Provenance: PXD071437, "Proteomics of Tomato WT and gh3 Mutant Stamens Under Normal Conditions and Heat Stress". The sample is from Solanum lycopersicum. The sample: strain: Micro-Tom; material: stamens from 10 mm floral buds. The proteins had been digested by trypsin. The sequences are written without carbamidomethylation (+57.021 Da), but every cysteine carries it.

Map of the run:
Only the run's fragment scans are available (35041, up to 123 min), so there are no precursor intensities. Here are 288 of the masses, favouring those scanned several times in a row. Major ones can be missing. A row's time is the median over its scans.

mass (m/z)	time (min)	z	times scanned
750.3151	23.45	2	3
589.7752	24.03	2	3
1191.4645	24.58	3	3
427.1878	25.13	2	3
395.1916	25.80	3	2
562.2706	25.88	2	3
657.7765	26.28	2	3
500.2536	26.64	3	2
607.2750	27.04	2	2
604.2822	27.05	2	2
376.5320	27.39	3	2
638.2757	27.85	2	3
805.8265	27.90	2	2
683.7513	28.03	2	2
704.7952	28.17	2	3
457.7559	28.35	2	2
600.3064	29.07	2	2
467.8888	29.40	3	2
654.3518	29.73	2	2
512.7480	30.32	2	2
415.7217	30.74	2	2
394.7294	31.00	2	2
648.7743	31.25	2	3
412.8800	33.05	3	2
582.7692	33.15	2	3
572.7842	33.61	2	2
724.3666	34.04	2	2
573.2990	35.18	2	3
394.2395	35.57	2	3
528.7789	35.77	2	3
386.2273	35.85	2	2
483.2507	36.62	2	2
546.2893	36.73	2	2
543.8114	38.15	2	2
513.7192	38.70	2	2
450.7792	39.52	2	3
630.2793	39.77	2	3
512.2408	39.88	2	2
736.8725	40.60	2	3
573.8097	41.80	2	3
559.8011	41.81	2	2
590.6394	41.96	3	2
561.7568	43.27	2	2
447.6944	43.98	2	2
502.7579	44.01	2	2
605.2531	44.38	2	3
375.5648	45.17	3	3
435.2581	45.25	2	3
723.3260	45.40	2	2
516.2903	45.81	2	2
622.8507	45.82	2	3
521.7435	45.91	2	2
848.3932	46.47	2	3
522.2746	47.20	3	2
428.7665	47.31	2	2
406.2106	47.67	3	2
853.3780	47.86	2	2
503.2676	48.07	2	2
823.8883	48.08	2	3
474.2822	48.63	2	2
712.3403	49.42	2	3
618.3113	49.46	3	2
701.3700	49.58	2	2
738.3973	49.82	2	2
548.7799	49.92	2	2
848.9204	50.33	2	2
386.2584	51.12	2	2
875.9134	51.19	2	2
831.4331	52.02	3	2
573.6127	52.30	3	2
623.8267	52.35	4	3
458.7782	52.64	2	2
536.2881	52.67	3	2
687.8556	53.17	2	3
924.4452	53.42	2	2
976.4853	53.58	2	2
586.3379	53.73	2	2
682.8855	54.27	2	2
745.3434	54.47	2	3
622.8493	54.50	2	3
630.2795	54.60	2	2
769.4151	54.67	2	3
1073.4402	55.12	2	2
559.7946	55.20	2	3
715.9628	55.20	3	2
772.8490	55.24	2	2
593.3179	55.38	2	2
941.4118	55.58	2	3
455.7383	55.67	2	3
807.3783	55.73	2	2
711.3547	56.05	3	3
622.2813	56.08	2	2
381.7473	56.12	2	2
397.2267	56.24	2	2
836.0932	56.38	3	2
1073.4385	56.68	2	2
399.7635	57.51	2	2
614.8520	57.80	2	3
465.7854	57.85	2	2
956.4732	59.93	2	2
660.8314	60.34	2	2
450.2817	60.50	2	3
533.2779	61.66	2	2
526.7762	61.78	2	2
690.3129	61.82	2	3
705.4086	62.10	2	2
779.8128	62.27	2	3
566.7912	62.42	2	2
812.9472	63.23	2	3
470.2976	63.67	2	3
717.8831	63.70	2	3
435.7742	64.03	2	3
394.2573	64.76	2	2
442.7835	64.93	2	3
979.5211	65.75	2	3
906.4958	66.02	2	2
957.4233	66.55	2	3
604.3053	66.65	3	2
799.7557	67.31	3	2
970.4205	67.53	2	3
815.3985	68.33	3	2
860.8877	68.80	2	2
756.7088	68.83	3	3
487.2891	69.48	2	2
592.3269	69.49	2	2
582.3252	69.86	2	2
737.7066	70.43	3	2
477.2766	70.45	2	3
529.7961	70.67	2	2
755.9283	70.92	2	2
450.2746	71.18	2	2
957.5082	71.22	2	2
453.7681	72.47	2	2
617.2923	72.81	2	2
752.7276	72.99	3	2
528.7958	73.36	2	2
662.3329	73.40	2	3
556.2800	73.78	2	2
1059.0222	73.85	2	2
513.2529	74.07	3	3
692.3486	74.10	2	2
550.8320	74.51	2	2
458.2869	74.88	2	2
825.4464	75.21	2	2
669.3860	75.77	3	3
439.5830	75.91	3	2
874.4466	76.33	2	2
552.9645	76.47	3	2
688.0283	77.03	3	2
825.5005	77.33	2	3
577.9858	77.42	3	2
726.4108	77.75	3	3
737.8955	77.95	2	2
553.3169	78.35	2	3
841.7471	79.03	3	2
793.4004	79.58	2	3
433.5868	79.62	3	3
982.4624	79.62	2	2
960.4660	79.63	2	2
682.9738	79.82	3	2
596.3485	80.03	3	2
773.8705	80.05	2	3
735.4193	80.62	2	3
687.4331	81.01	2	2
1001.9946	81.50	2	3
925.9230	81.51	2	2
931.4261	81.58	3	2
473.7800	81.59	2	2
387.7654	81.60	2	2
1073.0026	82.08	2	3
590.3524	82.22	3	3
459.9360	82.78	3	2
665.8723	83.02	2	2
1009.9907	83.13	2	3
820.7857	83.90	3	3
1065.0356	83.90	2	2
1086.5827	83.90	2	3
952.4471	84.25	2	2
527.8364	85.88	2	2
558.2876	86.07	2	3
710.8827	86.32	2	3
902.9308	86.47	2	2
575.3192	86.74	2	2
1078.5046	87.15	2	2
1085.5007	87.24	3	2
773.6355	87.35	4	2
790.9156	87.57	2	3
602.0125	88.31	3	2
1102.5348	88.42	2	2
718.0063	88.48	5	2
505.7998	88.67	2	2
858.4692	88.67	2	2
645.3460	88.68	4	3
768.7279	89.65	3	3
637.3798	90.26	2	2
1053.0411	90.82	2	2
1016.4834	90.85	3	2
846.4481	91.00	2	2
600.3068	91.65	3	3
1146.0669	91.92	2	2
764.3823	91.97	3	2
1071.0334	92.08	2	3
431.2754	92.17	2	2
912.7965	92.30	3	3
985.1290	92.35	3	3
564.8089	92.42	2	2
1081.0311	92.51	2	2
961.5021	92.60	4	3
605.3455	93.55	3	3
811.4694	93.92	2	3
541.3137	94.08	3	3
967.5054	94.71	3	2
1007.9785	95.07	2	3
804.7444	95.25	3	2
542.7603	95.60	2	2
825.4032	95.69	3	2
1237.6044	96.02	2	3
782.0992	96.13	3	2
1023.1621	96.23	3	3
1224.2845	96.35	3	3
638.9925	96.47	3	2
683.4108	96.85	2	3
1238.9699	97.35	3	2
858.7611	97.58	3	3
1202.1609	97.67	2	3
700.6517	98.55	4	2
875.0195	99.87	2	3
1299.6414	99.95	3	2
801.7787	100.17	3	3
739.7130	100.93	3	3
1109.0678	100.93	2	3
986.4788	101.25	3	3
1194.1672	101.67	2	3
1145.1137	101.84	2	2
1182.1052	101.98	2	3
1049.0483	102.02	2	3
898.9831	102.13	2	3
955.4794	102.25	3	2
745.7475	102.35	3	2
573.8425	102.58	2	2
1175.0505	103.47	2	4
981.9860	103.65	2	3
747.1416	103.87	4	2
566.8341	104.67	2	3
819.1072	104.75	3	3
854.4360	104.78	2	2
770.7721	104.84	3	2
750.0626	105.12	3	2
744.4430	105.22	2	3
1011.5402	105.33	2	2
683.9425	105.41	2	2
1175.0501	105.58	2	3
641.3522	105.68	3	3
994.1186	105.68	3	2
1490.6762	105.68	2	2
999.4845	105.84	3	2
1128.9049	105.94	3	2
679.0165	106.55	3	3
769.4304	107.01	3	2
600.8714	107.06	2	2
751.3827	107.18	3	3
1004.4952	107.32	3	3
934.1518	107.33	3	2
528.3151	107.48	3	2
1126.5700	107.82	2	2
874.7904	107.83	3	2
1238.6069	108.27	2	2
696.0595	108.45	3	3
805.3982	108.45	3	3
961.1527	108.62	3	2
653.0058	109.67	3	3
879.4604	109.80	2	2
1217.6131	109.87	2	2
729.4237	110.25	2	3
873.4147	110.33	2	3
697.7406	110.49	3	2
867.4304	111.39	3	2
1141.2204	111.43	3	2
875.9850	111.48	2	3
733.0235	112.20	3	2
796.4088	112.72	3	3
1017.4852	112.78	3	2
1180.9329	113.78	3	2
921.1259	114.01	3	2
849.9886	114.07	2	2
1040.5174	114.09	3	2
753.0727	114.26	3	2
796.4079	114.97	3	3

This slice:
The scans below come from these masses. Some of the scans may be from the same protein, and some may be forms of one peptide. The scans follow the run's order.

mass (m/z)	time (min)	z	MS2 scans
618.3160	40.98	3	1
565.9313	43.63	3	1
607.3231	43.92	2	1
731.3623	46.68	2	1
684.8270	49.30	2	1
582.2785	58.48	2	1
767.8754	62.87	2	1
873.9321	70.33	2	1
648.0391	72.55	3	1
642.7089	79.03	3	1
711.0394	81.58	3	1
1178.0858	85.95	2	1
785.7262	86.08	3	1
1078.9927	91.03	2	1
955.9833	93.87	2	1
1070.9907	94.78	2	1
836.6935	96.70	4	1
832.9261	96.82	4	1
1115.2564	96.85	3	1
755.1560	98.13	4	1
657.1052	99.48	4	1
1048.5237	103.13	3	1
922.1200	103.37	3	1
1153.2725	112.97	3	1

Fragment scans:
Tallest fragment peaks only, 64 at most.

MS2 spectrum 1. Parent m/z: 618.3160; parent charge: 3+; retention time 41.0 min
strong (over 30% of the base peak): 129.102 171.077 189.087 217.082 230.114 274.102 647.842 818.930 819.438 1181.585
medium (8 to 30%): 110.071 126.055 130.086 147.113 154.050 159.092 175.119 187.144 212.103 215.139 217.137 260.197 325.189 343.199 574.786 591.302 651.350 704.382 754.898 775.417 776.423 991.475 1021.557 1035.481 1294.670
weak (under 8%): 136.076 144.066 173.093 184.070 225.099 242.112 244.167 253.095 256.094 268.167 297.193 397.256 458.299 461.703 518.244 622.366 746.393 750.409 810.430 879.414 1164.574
Potential peptides:
* SEGATILCGGERPQHLK, 99%
From: Aminoaldehyde dehydrogenase 1 (AMADH1, Q56R04)
Peak identities:
* 110.07 = imm H
* 129.10 = y1-H2O
* 130.09 = y1-NH3
* 147.11 = y1
* 173.09 = internal AT
* 187.14 = internal TI-CO
* 189.09 = a2
* 212.10 = internal GAT-H2O
* 215.14 = internal TI
* 217.08 = b2
* 230.11 = internal GAT
* 256.09 = b3-H2O
* 260.20 = y2
* 274.10 = b3
* 343.20 = internal GATI
* 397.26 = y3
* 591.30 = y10²⁺
* 622.37 = y5
* 647.84 = y11²⁺
* 704.38 = y12²⁺
* 746.39 = y13-NH3²⁺
* 754.90 = y13²⁺
* 810.43 = y15-NH3²⁺
* 818.93 = y15²⁺
* 819.44 = y15²⁺ M+1
* 1021.56 = y9
* 1164.57 = y10-NH3
* 1181.59 = y10
* 1294.67 = y11

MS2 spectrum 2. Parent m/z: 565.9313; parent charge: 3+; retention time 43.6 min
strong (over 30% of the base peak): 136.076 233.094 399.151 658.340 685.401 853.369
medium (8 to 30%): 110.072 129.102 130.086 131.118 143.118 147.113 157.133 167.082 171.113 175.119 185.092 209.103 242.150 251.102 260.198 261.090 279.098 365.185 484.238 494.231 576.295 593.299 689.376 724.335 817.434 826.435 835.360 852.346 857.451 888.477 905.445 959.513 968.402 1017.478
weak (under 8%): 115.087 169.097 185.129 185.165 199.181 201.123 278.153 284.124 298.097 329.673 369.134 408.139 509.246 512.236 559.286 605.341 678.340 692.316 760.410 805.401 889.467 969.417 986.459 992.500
Potential peptides:
* EMIQAHCPAPADDIK, 90%
From: NADH-cytochrome b5 reductase (LOC101262269, A0A3Q7IM46)
Peak identities:
* 110.07 = imm H
* 129.10 = y1-H2O
* 130.09 = y1-NH3
* 147.11 = y1
* 233.09 = a2
* 260.20 = y2
* 261.09 = b2
* 284.12 = internal PAD
* 329.67 = y6²⁺
* 369.13 = internal AHC
* 399.15 = internal PADD
* 512.24 = internal PADDI
* 658.34 = y6
* 692.32 = b6-H2O
* 826.44 = y8
* 852.35 = b7-H2O
* 986.46 = y9

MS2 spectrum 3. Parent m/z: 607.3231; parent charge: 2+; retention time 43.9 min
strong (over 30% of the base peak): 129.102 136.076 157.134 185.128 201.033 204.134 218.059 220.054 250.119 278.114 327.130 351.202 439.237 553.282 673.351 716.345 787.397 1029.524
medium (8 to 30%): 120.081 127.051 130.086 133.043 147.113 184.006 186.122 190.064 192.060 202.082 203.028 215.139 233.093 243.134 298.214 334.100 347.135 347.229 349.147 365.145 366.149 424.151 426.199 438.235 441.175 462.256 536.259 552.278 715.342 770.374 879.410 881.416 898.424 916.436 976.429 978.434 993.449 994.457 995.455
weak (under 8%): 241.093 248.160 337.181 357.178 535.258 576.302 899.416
Potential peptides:
* AILENPNDVTK, 99%
From: NADH-cytochrome b5 reductase (LOC101262269, A0A3Q7IM46)
Peak identities:
* 129.10 = y1-H2O
* 130.09 = y1-NH3
* 147.11 = y1
* 157.13 = a2
* 185.13 = b2
* 248.16 = y2
* 298.21 = b3
* 327.13 = internal PND
* 337.18 = y6²⁺
* 347.23 = y3
* 357.18 = internal LEN
* 426.20 = internal PNDV
* 441.18 = internal NPND
* 462.26 = y4
* 576.30 = y5
* 673.35 = y6
* 770.37 = y7-NH3
* 787.40 = y7
* 898.42 = y8-H2O
* 899.42 = y8-NH3
* 916.44 = y8
* 1029.52 = y9

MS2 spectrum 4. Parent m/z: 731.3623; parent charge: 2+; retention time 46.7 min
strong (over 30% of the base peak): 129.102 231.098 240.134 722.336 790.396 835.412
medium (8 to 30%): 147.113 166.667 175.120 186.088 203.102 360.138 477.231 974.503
Potential peptides:
* TEEQAIELANDTK, 90%
From: Aminoaldehyde dehydrogenase 1 (AMADH1, Q56R04)
Peak identities:
* 129.10 = y1-H2O
* 147.11 = y1
* 203.10 = a2
* 231.10 = b2
* 360.14 = b3
* 477.23 = y4
* 790.40 = y7

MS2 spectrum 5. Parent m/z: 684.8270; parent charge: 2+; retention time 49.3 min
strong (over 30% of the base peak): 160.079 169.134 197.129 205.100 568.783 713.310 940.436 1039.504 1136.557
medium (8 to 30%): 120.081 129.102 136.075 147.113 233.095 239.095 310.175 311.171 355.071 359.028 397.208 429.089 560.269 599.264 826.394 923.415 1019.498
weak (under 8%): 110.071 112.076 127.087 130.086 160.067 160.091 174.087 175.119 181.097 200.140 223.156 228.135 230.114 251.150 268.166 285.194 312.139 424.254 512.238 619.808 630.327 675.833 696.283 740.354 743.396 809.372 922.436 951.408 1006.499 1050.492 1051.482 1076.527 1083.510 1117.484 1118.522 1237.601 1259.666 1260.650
Potential peptides:
* MTPVNLNSDSYK, 99%
From: Aminoaldehyde dehydrogenase 1 (AMADH1, Q56R04)
Peak identities:
* 129.10 = y1-H2O
* 130.09 = y1-NH3
* 136.08 = imm Y
* 147.11 = y1
* 169.13 = internal PV-CO
* 197.13 = internal PV
* 200.14 = internal NL-CO
* 205.10 = a2
* 228.14 = internal NL
* 233.10 = b2
* 310.18 = y2
* 311.17 = internal PVN
* 312.14 = b3-H2O
* 397.21 = y3
* 424.25 = internal PVNL
* 512.24 = y4
* 560.27 = y10-NH3²⁺
* 568.78 = y10²⁺
* 599.26 = y5
* 696.28 = y6-NH3
* 713.31 = y6
* 809.37 = y7-NH3
* 826.39 = y7
* 923.42 = y8-NH3
* 940.44 = y8
* 1039.50 = y9
* 1136.56 = y10
* 1237.60 = y11

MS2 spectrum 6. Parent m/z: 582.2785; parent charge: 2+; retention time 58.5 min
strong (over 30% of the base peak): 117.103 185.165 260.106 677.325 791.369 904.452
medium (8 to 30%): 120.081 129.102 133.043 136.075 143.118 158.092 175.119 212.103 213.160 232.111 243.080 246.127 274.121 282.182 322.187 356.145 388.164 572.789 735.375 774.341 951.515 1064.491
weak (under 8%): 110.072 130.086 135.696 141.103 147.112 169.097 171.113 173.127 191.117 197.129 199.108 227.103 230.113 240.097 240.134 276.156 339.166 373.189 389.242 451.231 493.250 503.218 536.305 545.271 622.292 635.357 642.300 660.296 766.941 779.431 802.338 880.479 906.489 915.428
Potential peptides:
* VCLNPEEFR, 99%
From: NADH-cytochrome b5 reductase (LOC101262269, A0A3Q7IM46)
Peak identities:
* 120.08 = imm F
* 133.04 = imm C(cam)
* 158.09 = y1-NH3
* 175.12 = y1
* 199.11 = internal PE-CO
* 212.10 = internal NP
* 227.10 = internal PE
* 232.11 = a2
* 246.13 = internal CL-CO
* 260.11 = b2
* 274.12 = internal CL
* 322.19 = y2
* 339.17 = y5²⁺
* 356.15 = internal PEE
* 373.19 = b3
* 388.16 = internal CLN
* 451.23 = y3
* 503.22 = internal PEEF
* 660.30 = y5-NH3
* 677.33 = y5
* 774.34 = y6-NH3
* 791.37 = y6
* 904.45 = y7
* 1064.49 = y8
Likely interfering peptide: IVATGSVFIEK (2+, m/z 582.34): y1 147.11, b2 213.16, y2 276.16, y3 389.24, y4 536.31, y7 779.43, y8 880.48, y9 951.52

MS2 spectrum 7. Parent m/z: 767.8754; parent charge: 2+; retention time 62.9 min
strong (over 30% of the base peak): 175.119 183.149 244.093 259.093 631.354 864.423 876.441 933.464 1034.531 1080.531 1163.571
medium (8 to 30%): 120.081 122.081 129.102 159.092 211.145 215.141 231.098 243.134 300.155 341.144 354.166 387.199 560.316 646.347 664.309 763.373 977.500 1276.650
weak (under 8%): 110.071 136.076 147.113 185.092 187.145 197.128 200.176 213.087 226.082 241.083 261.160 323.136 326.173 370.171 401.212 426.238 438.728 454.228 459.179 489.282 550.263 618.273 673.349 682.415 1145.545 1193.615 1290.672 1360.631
Potential peptides:
* EELEGLTVNYPDR, 99%
From: NADH-cytochrome b5 reductase (LOC101262269, A0A3Q7IM46)
Peak identities:
* 136.08 = imm Y
* 175.12 = y1
* 231.10 = a2
* 241.08 = b2-H2O
* 259.09 = b2
* 300.16 = internal LEG
* 354.17 = b3-H2O
* 370.17 = y3-NH3
* 387.20 = y3
* 550.26 = y4
* 664.31 = y5
* 763.37 = y6
* 864.42 = y7
* 977.50 = y8
* 1034.53 = y9
* 1163.57 = y10
* 1276.65 = y11
* 1360.63 = b12

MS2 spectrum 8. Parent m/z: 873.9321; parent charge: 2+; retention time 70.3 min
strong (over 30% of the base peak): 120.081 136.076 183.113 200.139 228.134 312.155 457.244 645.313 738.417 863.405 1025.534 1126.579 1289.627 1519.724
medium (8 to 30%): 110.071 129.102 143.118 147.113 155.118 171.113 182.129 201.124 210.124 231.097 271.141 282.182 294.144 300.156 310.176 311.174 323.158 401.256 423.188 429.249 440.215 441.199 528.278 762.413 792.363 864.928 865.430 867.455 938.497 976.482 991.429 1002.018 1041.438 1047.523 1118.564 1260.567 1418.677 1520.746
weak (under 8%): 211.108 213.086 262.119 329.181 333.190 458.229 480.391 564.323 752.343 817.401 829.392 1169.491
Potential peptides:
* QVTEYTSAEPLAFYK, 99%
From: Aminoaldehyde dehydrogenase 1 (AMADH1, Q56R04)
Peak identities:
* 120.08 = imm F
* 129.10 = y1-H2O
* 136.08 = imm Y
* 147.11 = y1
* 183.11 = internal VT-H2O
* 200.14 = a2
* 201.12 = internal VT
* 210.12 = b2-H2O
* 211.11 = b2-NH3
* 213.09 = internal TE-H2O
* 228.13 = b2
* 231.10 = internal TE
* 282.18 = internal PLA
* 310.18 = y2
* 311.17 = b3-H2O
* 312.16 = b3-NH3
* 329.18 = b3
* 423.19 = internal YTSA
* 429.25 = internal PLAF
* 440.22 = b4-H2O
* 441.20 = b4-NH3
* 457.24 = y3
* 458.23 = b4
* 528.28 = y4
* 645.31 = y11²⁺
* 738.42 = y6
* 864.93 = parent-H2O²⁺
* 865.43 = parent-NH3²⁺
* 867.46 = y7
* 938.50 = y8
* 991.43 = b9-H2O
* 1025.53 = y9
* 1126.58 = y10
* 1289.63 = y11
* 1418.68 = y12
* 1519.72 = y13

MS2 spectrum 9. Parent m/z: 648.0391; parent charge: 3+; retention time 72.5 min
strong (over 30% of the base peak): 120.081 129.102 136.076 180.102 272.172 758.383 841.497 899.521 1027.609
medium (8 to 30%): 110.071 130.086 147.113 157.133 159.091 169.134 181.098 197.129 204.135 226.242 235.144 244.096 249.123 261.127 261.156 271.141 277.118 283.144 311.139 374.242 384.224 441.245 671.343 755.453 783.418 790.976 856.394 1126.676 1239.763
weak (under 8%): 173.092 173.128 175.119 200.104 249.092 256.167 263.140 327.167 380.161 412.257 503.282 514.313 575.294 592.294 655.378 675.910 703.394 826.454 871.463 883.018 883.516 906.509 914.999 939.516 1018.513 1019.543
Potential peptides:
* IM(+15.99)TAAAQLVKPVSLELGGK, 99%
From: Aminoaldehyde dehydrogenase 1 (AMADH1, Q56R04)
Peak identities:
* 129.10 = y1-H2O
* 130.09 = y1-NH3
* 147.11 = y1
* 197.13 = b2-CH4SO
* 204.14 = y2
* 261.13 = b2
* 261.16 = y3
* 271.14 = internal AAQ
* 374.24 = y4
* 384.22 = internal AAQL
* 412.26 = internal AQLV
* 503.28 = y5
* 514.31 = y10²⁺
* 575.29 = b6
* 675.91 = y13-NH3²⁺
* 703.39 = y7
* 755.45 = y15²⁺
* 790.98 = y16²⁺
* 841.50 = b16²⁺
* 883.02 = y18-CH4SO²⁺
* 883.52 = y18-CH4SO²⁺ M+1
* 899.52 = y9
* 906.51 = y18-NH3²⁺
* 915.00 = y18²⁺
* 1027.61 = y10
* 1126.68 = y11
* 1239.76 = y12

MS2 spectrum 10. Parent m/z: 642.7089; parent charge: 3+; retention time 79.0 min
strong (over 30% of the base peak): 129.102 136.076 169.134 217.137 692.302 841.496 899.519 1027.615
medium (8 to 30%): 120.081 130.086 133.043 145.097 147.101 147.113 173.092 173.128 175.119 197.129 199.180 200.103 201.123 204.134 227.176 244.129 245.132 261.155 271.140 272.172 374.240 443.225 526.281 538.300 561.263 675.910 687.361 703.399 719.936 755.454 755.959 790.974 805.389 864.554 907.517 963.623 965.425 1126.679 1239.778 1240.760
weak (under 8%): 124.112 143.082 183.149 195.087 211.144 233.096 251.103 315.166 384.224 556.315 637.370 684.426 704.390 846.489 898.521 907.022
Compared with scan 9, the neutral mass is about 15.99 Da lighter. The peaks in common include scan 9's y2, y3, y4, y7, y11, y12, y15²⁺ and y16²⁺. Moved by the same mass, divided by the ion's charge: that scan's b2 to 245.13, y18²⁺ to 907.02.
Potential peptides:
* IMTAAAQLVKPVSLELGGK, 99%
From: Aminoaldehyde dehydrogenase 1 (AMADH1, Q56R04)
Peak identities:
* 129.10 = y1-H2O
* 130.09 = y1-NH3
* 143.08 = internal AA
* 145.10 = internal TA-CO
* 147.11 = y1
* 169.13 = internal PV-CO
* 173.09 = internal TA
* 173.13 = internal SL-CO
* 197.13 = internal PV
* 200.10 = internal AQ
* 201.12 = internal SL
* 204.13 = y2
* 217.14 = a2
* 233.10 = internal MT
* 244.13 = y3-NH3
* 245.13 = b2
* 261.16 = y3
* 271.14 = internal AAQ
* 315.17 = internal TAAA
* 374.24 = y4
* 384.22 = internal AAQL
* 675.91 = y13-NH3²⁺
* 684.43 = y13²⁺
* 687.36 = b7
* 703.40 = y7
* 719.94 = y14²⁺
* 755.45 = y15²⁺
* 755.96 = y15²⁺ M+1
* 790.97 = y16²⁺
* 841.50 = y17²⁺
* 907.02 = y18²⁺
* 1027.62 = b10
* 1126.68 = y11
* 1239.78 = y12

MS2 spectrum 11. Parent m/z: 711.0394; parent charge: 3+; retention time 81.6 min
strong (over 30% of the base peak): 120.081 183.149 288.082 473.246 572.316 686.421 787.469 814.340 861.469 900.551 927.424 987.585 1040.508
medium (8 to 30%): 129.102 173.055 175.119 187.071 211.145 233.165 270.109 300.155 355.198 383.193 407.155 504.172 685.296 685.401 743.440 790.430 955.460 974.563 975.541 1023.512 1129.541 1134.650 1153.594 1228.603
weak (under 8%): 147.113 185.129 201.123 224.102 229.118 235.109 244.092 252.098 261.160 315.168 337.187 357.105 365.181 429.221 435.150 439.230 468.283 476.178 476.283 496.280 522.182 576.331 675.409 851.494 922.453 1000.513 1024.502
Potential peptides: no peptide assigned

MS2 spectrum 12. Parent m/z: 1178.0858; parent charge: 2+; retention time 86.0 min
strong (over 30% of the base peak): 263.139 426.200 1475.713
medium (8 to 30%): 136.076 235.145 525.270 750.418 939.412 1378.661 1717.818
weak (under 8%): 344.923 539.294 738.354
Potential peptides:
* VYYVLNQPPEEWSGGVGFVSK, 90%
From: NADH-cytochrome b5 reductase (LOC101262269, A0A3Q7IM46)
Peak identities:
* 136.08 = imm Y
* 235.15 = a2
* 263.14 = b2
* 426.20 = b3
* 525.27 = b4
* 738.35 = y14²⁺
* 750.42 = y8
* 1378.66 = y13
* 1475.71 = y14
* 1717.82 = y16

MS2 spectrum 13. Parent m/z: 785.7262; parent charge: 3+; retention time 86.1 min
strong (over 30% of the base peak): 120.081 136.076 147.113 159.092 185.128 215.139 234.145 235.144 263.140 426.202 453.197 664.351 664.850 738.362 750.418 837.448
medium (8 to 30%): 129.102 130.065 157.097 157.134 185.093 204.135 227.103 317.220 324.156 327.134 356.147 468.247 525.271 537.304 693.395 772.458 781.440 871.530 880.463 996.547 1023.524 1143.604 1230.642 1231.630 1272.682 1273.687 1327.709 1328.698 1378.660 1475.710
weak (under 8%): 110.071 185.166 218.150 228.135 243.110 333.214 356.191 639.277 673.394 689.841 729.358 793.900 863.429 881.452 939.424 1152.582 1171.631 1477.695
Same neutral mass as scan 12, in a different charge state and at about the same time. Shared peaks include that scan's b2, b3, b4, y8, y13, y14 and y14²⁺.
Potential peptides:
* VYYVLNQPPEEWSGGVGFVSK, 99%
From: NADH-cytochrome b5 reductase (LOC101262269, A0A3Q7IM46)
Peak identities:
* 120.08 = imm F
* 129.10 = y1-H2O
* 136.08 = imm Y
* 147.11 = y1
* 157.10 = internal GV
* 159.09 = imm W
* 227.10 = internal PE
* 228.14 = internal LN
* 234.15 = y2
* 235.14 = a2
* 243.11 = internal NQ
* 263.14 = b2
* 324.16 = internal PPE
* 327.13 = internal YY
* 333.21 = y3
* 356.15 = internal PEE
* 356.19 = internal LNQ
* 426.20 = b3
* 453.20 = internal PPEE
* 525.27 = b4
* 537.30 = y5
* 639.28 = internal PPEEW
* 689.84 = y13²⁺
* 693.40 = y7
* 729.36 = y14-H2O²⁺
* 738.36 = y14²⁺
* 750.42 = y8
* 837.45 = y9
* 863.43 = b7-NH3
* 880.46 = b7
* 1023.52 = y10
* 1152.58 = y11
* 1378.66 = y13
* 1475.71 = y14
Likely interfering peptide: IALTDNAVVEQVLGK (2+, m/z 785.45): b2 185.13, y2 204.14, y3 317.22, y7 772.46, y8 871.53, y11 1171.63, y12 1272.68

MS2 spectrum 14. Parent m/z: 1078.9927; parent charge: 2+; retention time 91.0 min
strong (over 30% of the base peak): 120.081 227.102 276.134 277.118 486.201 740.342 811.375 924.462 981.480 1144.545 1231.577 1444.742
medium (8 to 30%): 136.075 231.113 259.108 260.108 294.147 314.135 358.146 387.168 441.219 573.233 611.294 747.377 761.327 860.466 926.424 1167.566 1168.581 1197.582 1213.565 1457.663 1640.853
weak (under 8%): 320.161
Potential peptides:
* AM(+15.99)AAHLEALGYSPEMQFQF, 99%
From: NADH-cytochrome b5 reductase (LOC101262269, A0A3Q7IM46)
Peak identities:
* 120.08 = imm F
* 136.08 = imm Y
* 227.10 = internal PE
* 260.11 = internal MQ
* 276.13 = y2-H2O
* 277.12 = y2-NH3
* 294.15 = y2
* 314.14 = internal SPE
* 358.15 = internal PEM
* 441.22 = y3
* 486.20 = internal PEMQ
* 611.29 = b6
* 740.34 = b7
* 747.38 = b8-CH4SO
* 761.33 = internal PEMQFQ
* 811.38 = b8
* 860.47 = b9-CH4SO
* 924.46 = b9
* 926.42 = y7
* 981.48 = b10
* 1144.55 = b11
* 1213.57 = b12-H2O
* 1231.58 = b12
* 1457.66 = b14

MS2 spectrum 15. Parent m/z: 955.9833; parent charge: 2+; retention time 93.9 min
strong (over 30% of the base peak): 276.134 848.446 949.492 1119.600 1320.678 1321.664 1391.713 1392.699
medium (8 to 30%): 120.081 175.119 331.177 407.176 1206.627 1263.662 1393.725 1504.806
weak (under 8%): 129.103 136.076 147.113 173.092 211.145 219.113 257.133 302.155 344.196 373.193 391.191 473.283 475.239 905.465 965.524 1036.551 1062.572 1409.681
Potential peptides:
* AFGMLAGGSGITPMFQVAR, 99%
From: NADH-cytochrome b5 reductase (LOC101262269, A0A3Q7IM46)
Peak identities:
* 120.08 = imm F
* 175.12 = y1
* 219.11 = b2
* 276.13 = b3
* 302.16 = internal GML
* 373.19 = internal GMLA
* 407.18 = b4
* 473.28 = y4
* 848.45 = y7
* 949.49 = y8
* 1062.57 = y9
* 1119.60 = y10
* 1206.63 = y11
* 1263.66 = y12
* 1320.68 = y13
* 1391.71 = y14
* 1504.81 = y15

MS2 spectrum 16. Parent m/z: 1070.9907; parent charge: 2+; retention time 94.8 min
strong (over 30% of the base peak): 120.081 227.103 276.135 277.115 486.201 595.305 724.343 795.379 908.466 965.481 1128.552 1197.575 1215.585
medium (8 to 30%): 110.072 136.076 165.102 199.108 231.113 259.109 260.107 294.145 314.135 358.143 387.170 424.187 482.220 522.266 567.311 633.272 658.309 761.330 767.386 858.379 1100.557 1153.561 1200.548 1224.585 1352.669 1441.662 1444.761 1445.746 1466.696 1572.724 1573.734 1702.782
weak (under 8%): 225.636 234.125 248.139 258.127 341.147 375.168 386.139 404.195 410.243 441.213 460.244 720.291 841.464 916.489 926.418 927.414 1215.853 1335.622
Compared with scan 14, this peptide measures about 16.00 Da lighter. The peaks in common include scan 14's y2, y3 and y7. Moved by the same mass: that scan's b7 to 724.34, b8 to 795.38, b9 to 908.47, b10 to 965.48, b11 to 1128.55.
Potential peptides:
* AMAAHLEALGYSPEMQFQF, 99%
From: NADH-cytochrome b5 reductase (LOC101262269, A0A3Q7IM46)
Peak identities:
* 110.07 = imm H
* 120.08 = imm F
* 136.08 = imm Y
* 199.11 = internal PE-CO
* 227.10 = internal PE
* 260.11 = internal MQ
* 276.14 = y2-H2O
* 277.12 = y2-NH3
* 294.15 = y2
* 314.14 = internal SPE
* 358.14 = internal PEM
* 404.20 = internal QFQ
* 424.19 = y3-NH3
* 441.21 = y3
* 482.22 = b5
* 486.20 = internal PEMQ
* 567.31 = a6
* 595.31 = b6
* 633.27 = internal PEMQF
* 724.34 = b7
* 761.33 = internal PEMQFQ
* 767.39 = a8
* 795.38 = b8
* 908.47 = b9
* 926.42 = y7
* 927.41 = y7 M+1
* 965.48 = b10
* 1100.56 = a11
* 1128.55 = b11
* 1197.58 = b12-H2O
* 1215.59 = b12
* 1441.66 = b14
* 1572.72 = b15
* 1573.73 = b15 M+1

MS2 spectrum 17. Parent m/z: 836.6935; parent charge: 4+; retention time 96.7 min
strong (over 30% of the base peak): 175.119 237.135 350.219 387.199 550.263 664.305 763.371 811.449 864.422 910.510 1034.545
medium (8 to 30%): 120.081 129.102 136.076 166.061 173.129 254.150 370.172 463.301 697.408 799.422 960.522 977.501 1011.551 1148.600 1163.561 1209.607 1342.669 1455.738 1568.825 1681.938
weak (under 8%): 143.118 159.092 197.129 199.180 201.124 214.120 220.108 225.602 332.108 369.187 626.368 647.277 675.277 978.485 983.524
Against scan 7, this peptide measures about 1809.01 Da heavier. Shared peaks include that scan's y3, y4, y5, y6, y7, y8, y9 and y10.
Potential peptides:
* VHLIYANVTSEDILLKEELEGLTVNYPDR, 99%
From: NADH-cytochrome b5 reductase (LOC101262269, A0A3Q7IM46)
Peak identities:
* 136.08 = imm Y
* 173.13 = internal VT-CO
* 175.12 = y1
* 201.12 = internal VT
* 214.12 = internal NV
* 237.14 = b2
* 332.11 = internal SED
* 350.22 = b3
* 369.19 = y3-H2O
* 370.17 = y3-NH3
* 387.20 = y3
* 463.30 = b4
* 550.26 = y4
* 626.37 = b5
* 647.28 = y5-NH3
* 664.31 = y5
* 697.41 = b6
* 763.37 = y6
* 811.45 = b7
* 864.42 = y7
* 910.51 = b8
* 977.50 = y8
* 1011.55 = b9
* 1034.55 = y9
* 1163.56 = y10
* 1209.61 = b11-H2O
* 1342.67 = b12
* 1455.74 = b13
* 1568.83 = b14
* 1681.94 = b15

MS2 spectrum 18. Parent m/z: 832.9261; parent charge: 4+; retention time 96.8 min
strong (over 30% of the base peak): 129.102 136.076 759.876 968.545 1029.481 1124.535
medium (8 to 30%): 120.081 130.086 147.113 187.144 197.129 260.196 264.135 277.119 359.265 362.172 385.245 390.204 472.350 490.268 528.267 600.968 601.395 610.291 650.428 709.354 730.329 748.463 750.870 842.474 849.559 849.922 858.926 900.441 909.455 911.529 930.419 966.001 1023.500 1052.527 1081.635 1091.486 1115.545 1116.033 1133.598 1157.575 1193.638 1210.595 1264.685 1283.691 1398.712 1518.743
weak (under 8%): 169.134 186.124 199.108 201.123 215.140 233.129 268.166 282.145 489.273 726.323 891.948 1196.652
Potential peptides:
* GKDSQGEEVVKPYTPTTLDSDIGYFELVIK, 99%
From: NADH-cytochrome b5 reductase (LOC101262269, A0A3Q7IM46)
Peak identities:
* 120.08 = imm F
* 129.10 = y1-H2O
* 130.09 = y1-NH3
* 136.08 = imm Y
* 147.11 = y1
* 186.12 = b2
* 187.14 = internal TL-CO
* 197.13 = internal TL-H2O
* 199.11 = internal TP
* 215.14 = internal TL
* 260.20 = y2
* 277.12 = internal FE
* 359.27 = y3
* 362.17 = internal PYT
* 390.20 = internal FEL
* 472.35 = y4
* 489.27 = internal FELV
* 490.27 = internal KPYT
* 528.27 = internal PTTLD
* 601.40 = y5
* 709.35 = b13²⁺
* 748.46 = y6
* 750.87 = b14-H2O²⁺
* 759.88 = b14²⁺
* 849.92 = b16-H2O²⁺
* 858.93 = b16²⁺
* 900.44 = b17-H2O²⁺
* 909.46 = b17²⁺
* 911.53 = y7
* 930.42 = b9
* 966.00 = b18²⁺
* 968.55 = y8
* 1023.50 = b19²⁺
* 1029.48 = b10
* 1081.64 = y9
* 1115.55 = b21-H2O²⁺
* 1116.03 = b21-NH3²⁺
* 1124.54 = b21²⁺
* 1157.58 = b11
* 1196.65 = y10
* 1283.69 = y11
* 1398.71 = y12
* 1518.74 = b14

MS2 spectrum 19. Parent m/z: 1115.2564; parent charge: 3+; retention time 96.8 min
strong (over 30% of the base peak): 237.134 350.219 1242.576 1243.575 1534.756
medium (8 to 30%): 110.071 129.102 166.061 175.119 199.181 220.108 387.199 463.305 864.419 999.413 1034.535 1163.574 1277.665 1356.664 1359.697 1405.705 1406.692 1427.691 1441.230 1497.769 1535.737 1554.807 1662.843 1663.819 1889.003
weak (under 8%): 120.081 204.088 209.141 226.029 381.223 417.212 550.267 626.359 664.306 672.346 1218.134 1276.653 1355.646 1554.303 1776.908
The same neutral mass as scan 17, in a different charge state and at about the same time. Shared peaks include scan 17's b5, y1, y3, y4, y5, y7, y9 and y10.
Potential peptides:
* VHLIYANVTSEDILLKEELEGLTVNYPDR, 99%
From: NADH-cytochrome b5 reductase (LOC101262269, A0A3Q7IM46)
Peak identities:
* 110.07 = imm H
* 175.12 = y1
* 209.14 = a2
* 237.13 = b2
* 350.22 = b3
* 387.20 = y3
* 463.31 = b4
* 550.27 = y4
* 626.36 = b5
* 664.31 = y5
* 864.42 = y7
* 1034.54 = y9
* 1163.57 = y10
* 1276.65 = y11
* 1277.67 = y11 M+1
* 1359.70 = y24²⁺
* 1405.71 = y12
* 1441.23 = y25²⁺
* 1497.77 = y26²⁺
* 1534.76 = y13
* 1554.30 = y27²⁺
* 1554.81 = y27²⁺ M+1
* 1662.84 = y14
* 1889.00 = y16

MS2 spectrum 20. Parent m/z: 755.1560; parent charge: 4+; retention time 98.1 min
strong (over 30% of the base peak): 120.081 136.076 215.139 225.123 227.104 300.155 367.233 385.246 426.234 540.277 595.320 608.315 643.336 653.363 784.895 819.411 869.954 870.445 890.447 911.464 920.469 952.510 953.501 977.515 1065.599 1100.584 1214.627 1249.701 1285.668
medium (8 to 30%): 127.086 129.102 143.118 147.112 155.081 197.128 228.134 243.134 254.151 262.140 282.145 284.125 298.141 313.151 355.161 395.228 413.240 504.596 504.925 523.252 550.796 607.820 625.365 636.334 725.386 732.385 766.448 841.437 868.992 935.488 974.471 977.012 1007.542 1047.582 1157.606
Potential peptides:
* EIGLPSGALNILTGLGPEAGGPLASHPHVDK, 99%
From: Aminoaldehyde dehydrogenase 1 (AMADH1, Q56R04)
Peak identities:
* 127.09 = internal GP-CO
* 129.10 = y1-H2O
* 147.11 = y1
* 155.08 = internal GP
* 215.14 = a2
* 225.12 = b2-H2O
* 227.10 = internal PE
* 228.13 = internal LN
* 243.13 = b2
* 262.14 = y2
* 282.15 = b3-H2O
* 284.13 = internal GPE
* 298.14 = internal PEA
* 300.16 = b3
* 313.15 = internal PSGA
* 355.16 = internal GPEA
* 385.25 = a4
* 395.23 = b4-H2O
* 413.24 = b4
* 426.23 = internal PSGAL
* 504.60 = y15³⁺
* 540.28 = internal PSGALN
* 550.80 = y10²⁺
* 595.32 = y5
* 607.82 = y12²⁺
* 636.33 = b7-H2O
* 643.34 = y13²⁺
* 725.39 = b8
* 732.39 = y6
* 784.90 = y16²⁺
* 819.41 = y7
* 841.44 = y17²⁺
* 869.95 = y18²⁺
* 890.45 = y8
* 911.46 = y19-H2O²⁺
* 920.47 = y19²⁺
* 935.49 = b10-NH3
* 952.51 = b10
* 977.01 = y20²⁺
* 977.52 = y20²⁺ M+1
* 1047.58 = b11-H2O
* 1065.60 = b11
* 1100.58 = y10
* 1157.61 = y11
* 1214.63 = y12
* 1285.67 = y13

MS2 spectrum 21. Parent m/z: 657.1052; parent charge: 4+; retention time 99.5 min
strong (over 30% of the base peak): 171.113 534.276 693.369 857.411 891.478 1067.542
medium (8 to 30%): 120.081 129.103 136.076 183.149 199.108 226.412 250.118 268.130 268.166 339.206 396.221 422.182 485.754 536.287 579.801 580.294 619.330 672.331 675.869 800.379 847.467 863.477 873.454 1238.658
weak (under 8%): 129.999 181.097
Potential peptides:
* FRFELPTPTSVLGLPIGQHISCR, 99%
From: NADH-cytochrome b5 reductase (LOC101262269, A0A3Q7IM46)
Peak identities:
* 120.08 = imm F
* 171.11 = internal LG
* 181.10 = internal PT-H2O
* 199.11 = internal PT
* 268.17 = internal GLP
* 422.18 = y3
* 485.75 = y8²⁺
* 534.28 = y9²⁺
* 536.29 = b9-H2O²⁺
* 579.80 = b10-H2O²⁺
* 580.29 = b4
* 619.33 = y11²⁺
* 672.33 = y5
* 675.87 = y12²⁺
* 693.37 = b5
* 800.38 = y6
* 857.41 = y7
* 863.48 = a7
* 873.45 = b7-H2O
* 891.48 = b7
* 1067.54 = y9

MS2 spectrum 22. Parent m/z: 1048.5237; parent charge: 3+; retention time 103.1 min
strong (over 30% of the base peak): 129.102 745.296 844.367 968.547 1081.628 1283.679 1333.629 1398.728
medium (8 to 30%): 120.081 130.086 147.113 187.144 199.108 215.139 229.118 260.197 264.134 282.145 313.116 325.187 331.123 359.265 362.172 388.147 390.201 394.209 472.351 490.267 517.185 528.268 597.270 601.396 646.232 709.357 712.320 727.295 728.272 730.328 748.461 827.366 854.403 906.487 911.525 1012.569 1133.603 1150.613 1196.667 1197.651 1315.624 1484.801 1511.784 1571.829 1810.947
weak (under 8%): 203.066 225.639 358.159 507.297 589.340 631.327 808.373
Relative to scan 18, this peptide measures about 185.13 Da lighter. Recurring here: that scan's y5, y6, y7, y8, y9, y10, y11 and y12. Moved by the same mass: that scan's b9 to 745.30 (b7 here), b10 to 844.37 (b8 here), b14 to 1333.63 (b12 here).
Potential peptides:
* DSQGEEVVKPYTPTTLDSDIGYFELVIK, 99%
From: NADH-cytochrome b5 reductase (LOC101262269, A0A3Q7IM46)
Peak identities:
* 120.08 = imm F
* 129.10 = y1-H2O
* 130.09 = y1-NH3
* 147.11 = y1
* 187.14 = internal TL-CO
* 199.11 = internal TP
* 203.07 = b2
* 215.14 = internal TL
* 229.12 = internal EV
* 260.20 = y2
* 313.12 = b3-H2O
* 331.12 = b3
* 358.16 = internal EEV
* 359.27 = y3
* 362.17 = internal PYT
* 388.15 = b4
* 390.20 = internal FEL
* 472.35 = y4
* 490.27 = internal KPYT
* 517.19 = b5
* 528.27 = internal PTTLD
* 601.40 = y5
* 646.23 = b6
* 727.30 = b7-H2O
* 728.27 = b7-NH3
* 745.30 = b7
* 748.46 = y6
* 808.37 = b15-NH3²⁺
* 844.37 = b8
* 911.53 = y7
* 968.55 = y8
* 1081.63 = y9
* 1150.61 = y20²⁺
* 1196.67 = y10
* 1283.68 = y11
* 1315.62 = b12-H2O
* 1333.63 = b12
* 1398.73 = y12
* 1511.78 = y13
* 1810.95 = y16
Likely interfering peptide: NPLSISPDLFPIGVIQEEK (2+, m/z 1048.57): b3 325.19, y9 1012.57, y13 1484.80, y14 1571.83

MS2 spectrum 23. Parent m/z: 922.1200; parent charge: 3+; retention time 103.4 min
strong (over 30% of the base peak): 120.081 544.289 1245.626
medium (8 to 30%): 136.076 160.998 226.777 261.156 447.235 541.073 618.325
Potential peptides:
* AFQTGIIWINCSQPTFNELPWGGK, 60%
From: Aminoaldehyde dehydrogenase 1 (AMADH1, Q56R04), if the peptide is right
Peak identities:
* 120.08 = imm F
* 261.16 = y3
* 447.24 = y4
* 544.29 = y5
* 618.33 = b6
* 1245.63 = y11

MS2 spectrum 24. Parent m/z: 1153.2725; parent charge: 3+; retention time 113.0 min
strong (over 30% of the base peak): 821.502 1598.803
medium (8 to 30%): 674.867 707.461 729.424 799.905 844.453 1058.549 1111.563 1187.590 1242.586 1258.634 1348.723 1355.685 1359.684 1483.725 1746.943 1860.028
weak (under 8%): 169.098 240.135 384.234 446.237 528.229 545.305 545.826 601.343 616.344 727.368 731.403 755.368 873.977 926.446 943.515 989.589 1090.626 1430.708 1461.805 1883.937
Potential peptides:
* NRIPIINPATEEIIGDIPAATAEDVDIAVEAAR, 99%
From: Aminoaldehyde dehydrogenase 1 (AMADH1, Q56R04)
Peak identities:
* 169.10 = internal PA
* 240.14 = internal PAA
* 384.23 = b3
* 446.24 = y4
* 528.23 = internal PATEE
* 545.31 = y5
* 545.83 = b10²⁺
* 601.34 = b11-H2O²⁺
* 616.34 = y6
* 674.87 = b12²⁺
* 707.46 = b6
* 729.42 = y7
* 731.40 = b13²⁺
* 799.91 = y16²⁺
* 821.50 = b7
* 844.45 = y8
* 873.98 = b16²⁺
* 943.52 = y9
* 989.59 = b9
* 1058.55 = y10
* 1090.63 = b10
* 1111.56 = y22-NH3²⁺
* 1187.59 = y11
* 1258.63 = y12
* 1348.72 = b12
* 1359.68 = y13
* 1430.71 = y14
* 1461.81 = b13
* 1483.73 = y15-H2O
* 1598.80 = y16
* 1746.94 = b16
* 1860.03 = b17
* 1883.94 = y19

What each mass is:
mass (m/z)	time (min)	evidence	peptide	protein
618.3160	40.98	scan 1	SEGATILCGGERPQHLK	AMADH1
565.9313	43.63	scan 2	EMIQAHCPAPADDIK	NADH-cytochrome b5 reductase (A0A3Q7IM46)
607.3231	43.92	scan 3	AILENPNDVTK	NADH-cytochrome b5 reductase (A0A3Q7IM46)
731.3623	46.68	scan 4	TEEQAIELANDTK	AMADH1
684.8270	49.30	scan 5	MTPVNLNSDSYK	AMADH1
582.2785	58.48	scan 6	VCLNPEEFR	NADH-cytochrome b5 reductase (A0A3Q7IM46)
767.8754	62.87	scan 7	EELEGLTVNYPDR	NADH-cytochrome b5 reductase (A0A3Q7IM46)
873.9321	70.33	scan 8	QVTEYTSAEPLAFYK	AMADH1
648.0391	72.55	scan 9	IM(+15.99)TAAAQLVKPVSLELGGK	AMADH1
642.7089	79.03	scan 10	IMTAAAQLVKPVSLELGGK	AMADH1
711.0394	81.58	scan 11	unassigned	-
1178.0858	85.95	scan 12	VYYVLNQPPEEWSGGVGFVSK	NADH-cytochrome b5 reductase (A0A3Q7IM46)
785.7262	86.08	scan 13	VYYVLNQPPEEWSGGVGFVSK	NADH-cytochrome b5 reductase (A0A3Q7IM46)
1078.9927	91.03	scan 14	AM(+15.99)AAHLEALGYSPEMQFQF	NADH-cytochrome b5 reductase (A0A3Q7IM46)
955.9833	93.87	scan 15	AFGMLAGGSGITPMFQVAR	NADH-cytochrome b5 reductase (A0A3Q7IM46)
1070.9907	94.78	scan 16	AMAAHLEALGYSPEMQFQF	NADH-cytochrome b5 reductase (A0A3Q7IM46)
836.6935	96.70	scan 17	VHLIYANVTSEDILLKEELEGLTVNYPDR	NADH-cytochrome b5 reductase (A0A3Q7IM46)
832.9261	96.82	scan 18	GKDSQGEEVVKPYTPTTLDSDIGYFELVIK	NADH-cytochrome b5 reductase (A0A3Q7IM46)
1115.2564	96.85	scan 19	VHLIYANVTSEDILLKEELEGLTVNYPDR	NADH-cytochrome b5 reductase (A0A3Q7IM46)
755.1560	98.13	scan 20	EIGLPSGALNILTGLGPEAGGPLASHPHVDK	AMADH1
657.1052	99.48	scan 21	FRFELPTPTSVLGLPIGQHISCR	NADH-cytochrome b5 reductase (A0A3Q7IM46)
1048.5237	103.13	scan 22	DSQGEEVVKPYTPTTLDSDIGYFELVIK	NADH-cytochrome b5 reductase (A0A3Q7IM46)
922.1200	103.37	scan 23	AFQTGIIWINCSQPTFNELPWGGK (uncertain)	AMADH1, if the peptide is right
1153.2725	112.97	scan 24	NRIPIINPATEEIIGDIPAATAEDVDIAVEAAR	AMADH1

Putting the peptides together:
- Scans 1, 4, 5, 8, 9, 10, 20 and 24: 7 peptides of Aminoaldehyde dehydrogenase 1 (AMADH1, Q56R04). These scans cover residues 26-58, 133-144, 203-233, 246-264, 355-371, 407-419 and 485-499 of its 504 residues. Scan 23 may belong here too.
- Scans 2, 3, 6, 7, 12, 13, 14, 15, 16, 17, 18, 19, 21 and 22: 11 peptides of NADH-cytochrome b5 reductase (LOC101262269, A0A3Q7IM46). These scans cover residues 37-45, 62-114, 152-210, 213-248 and 260-278 of its 278 residues.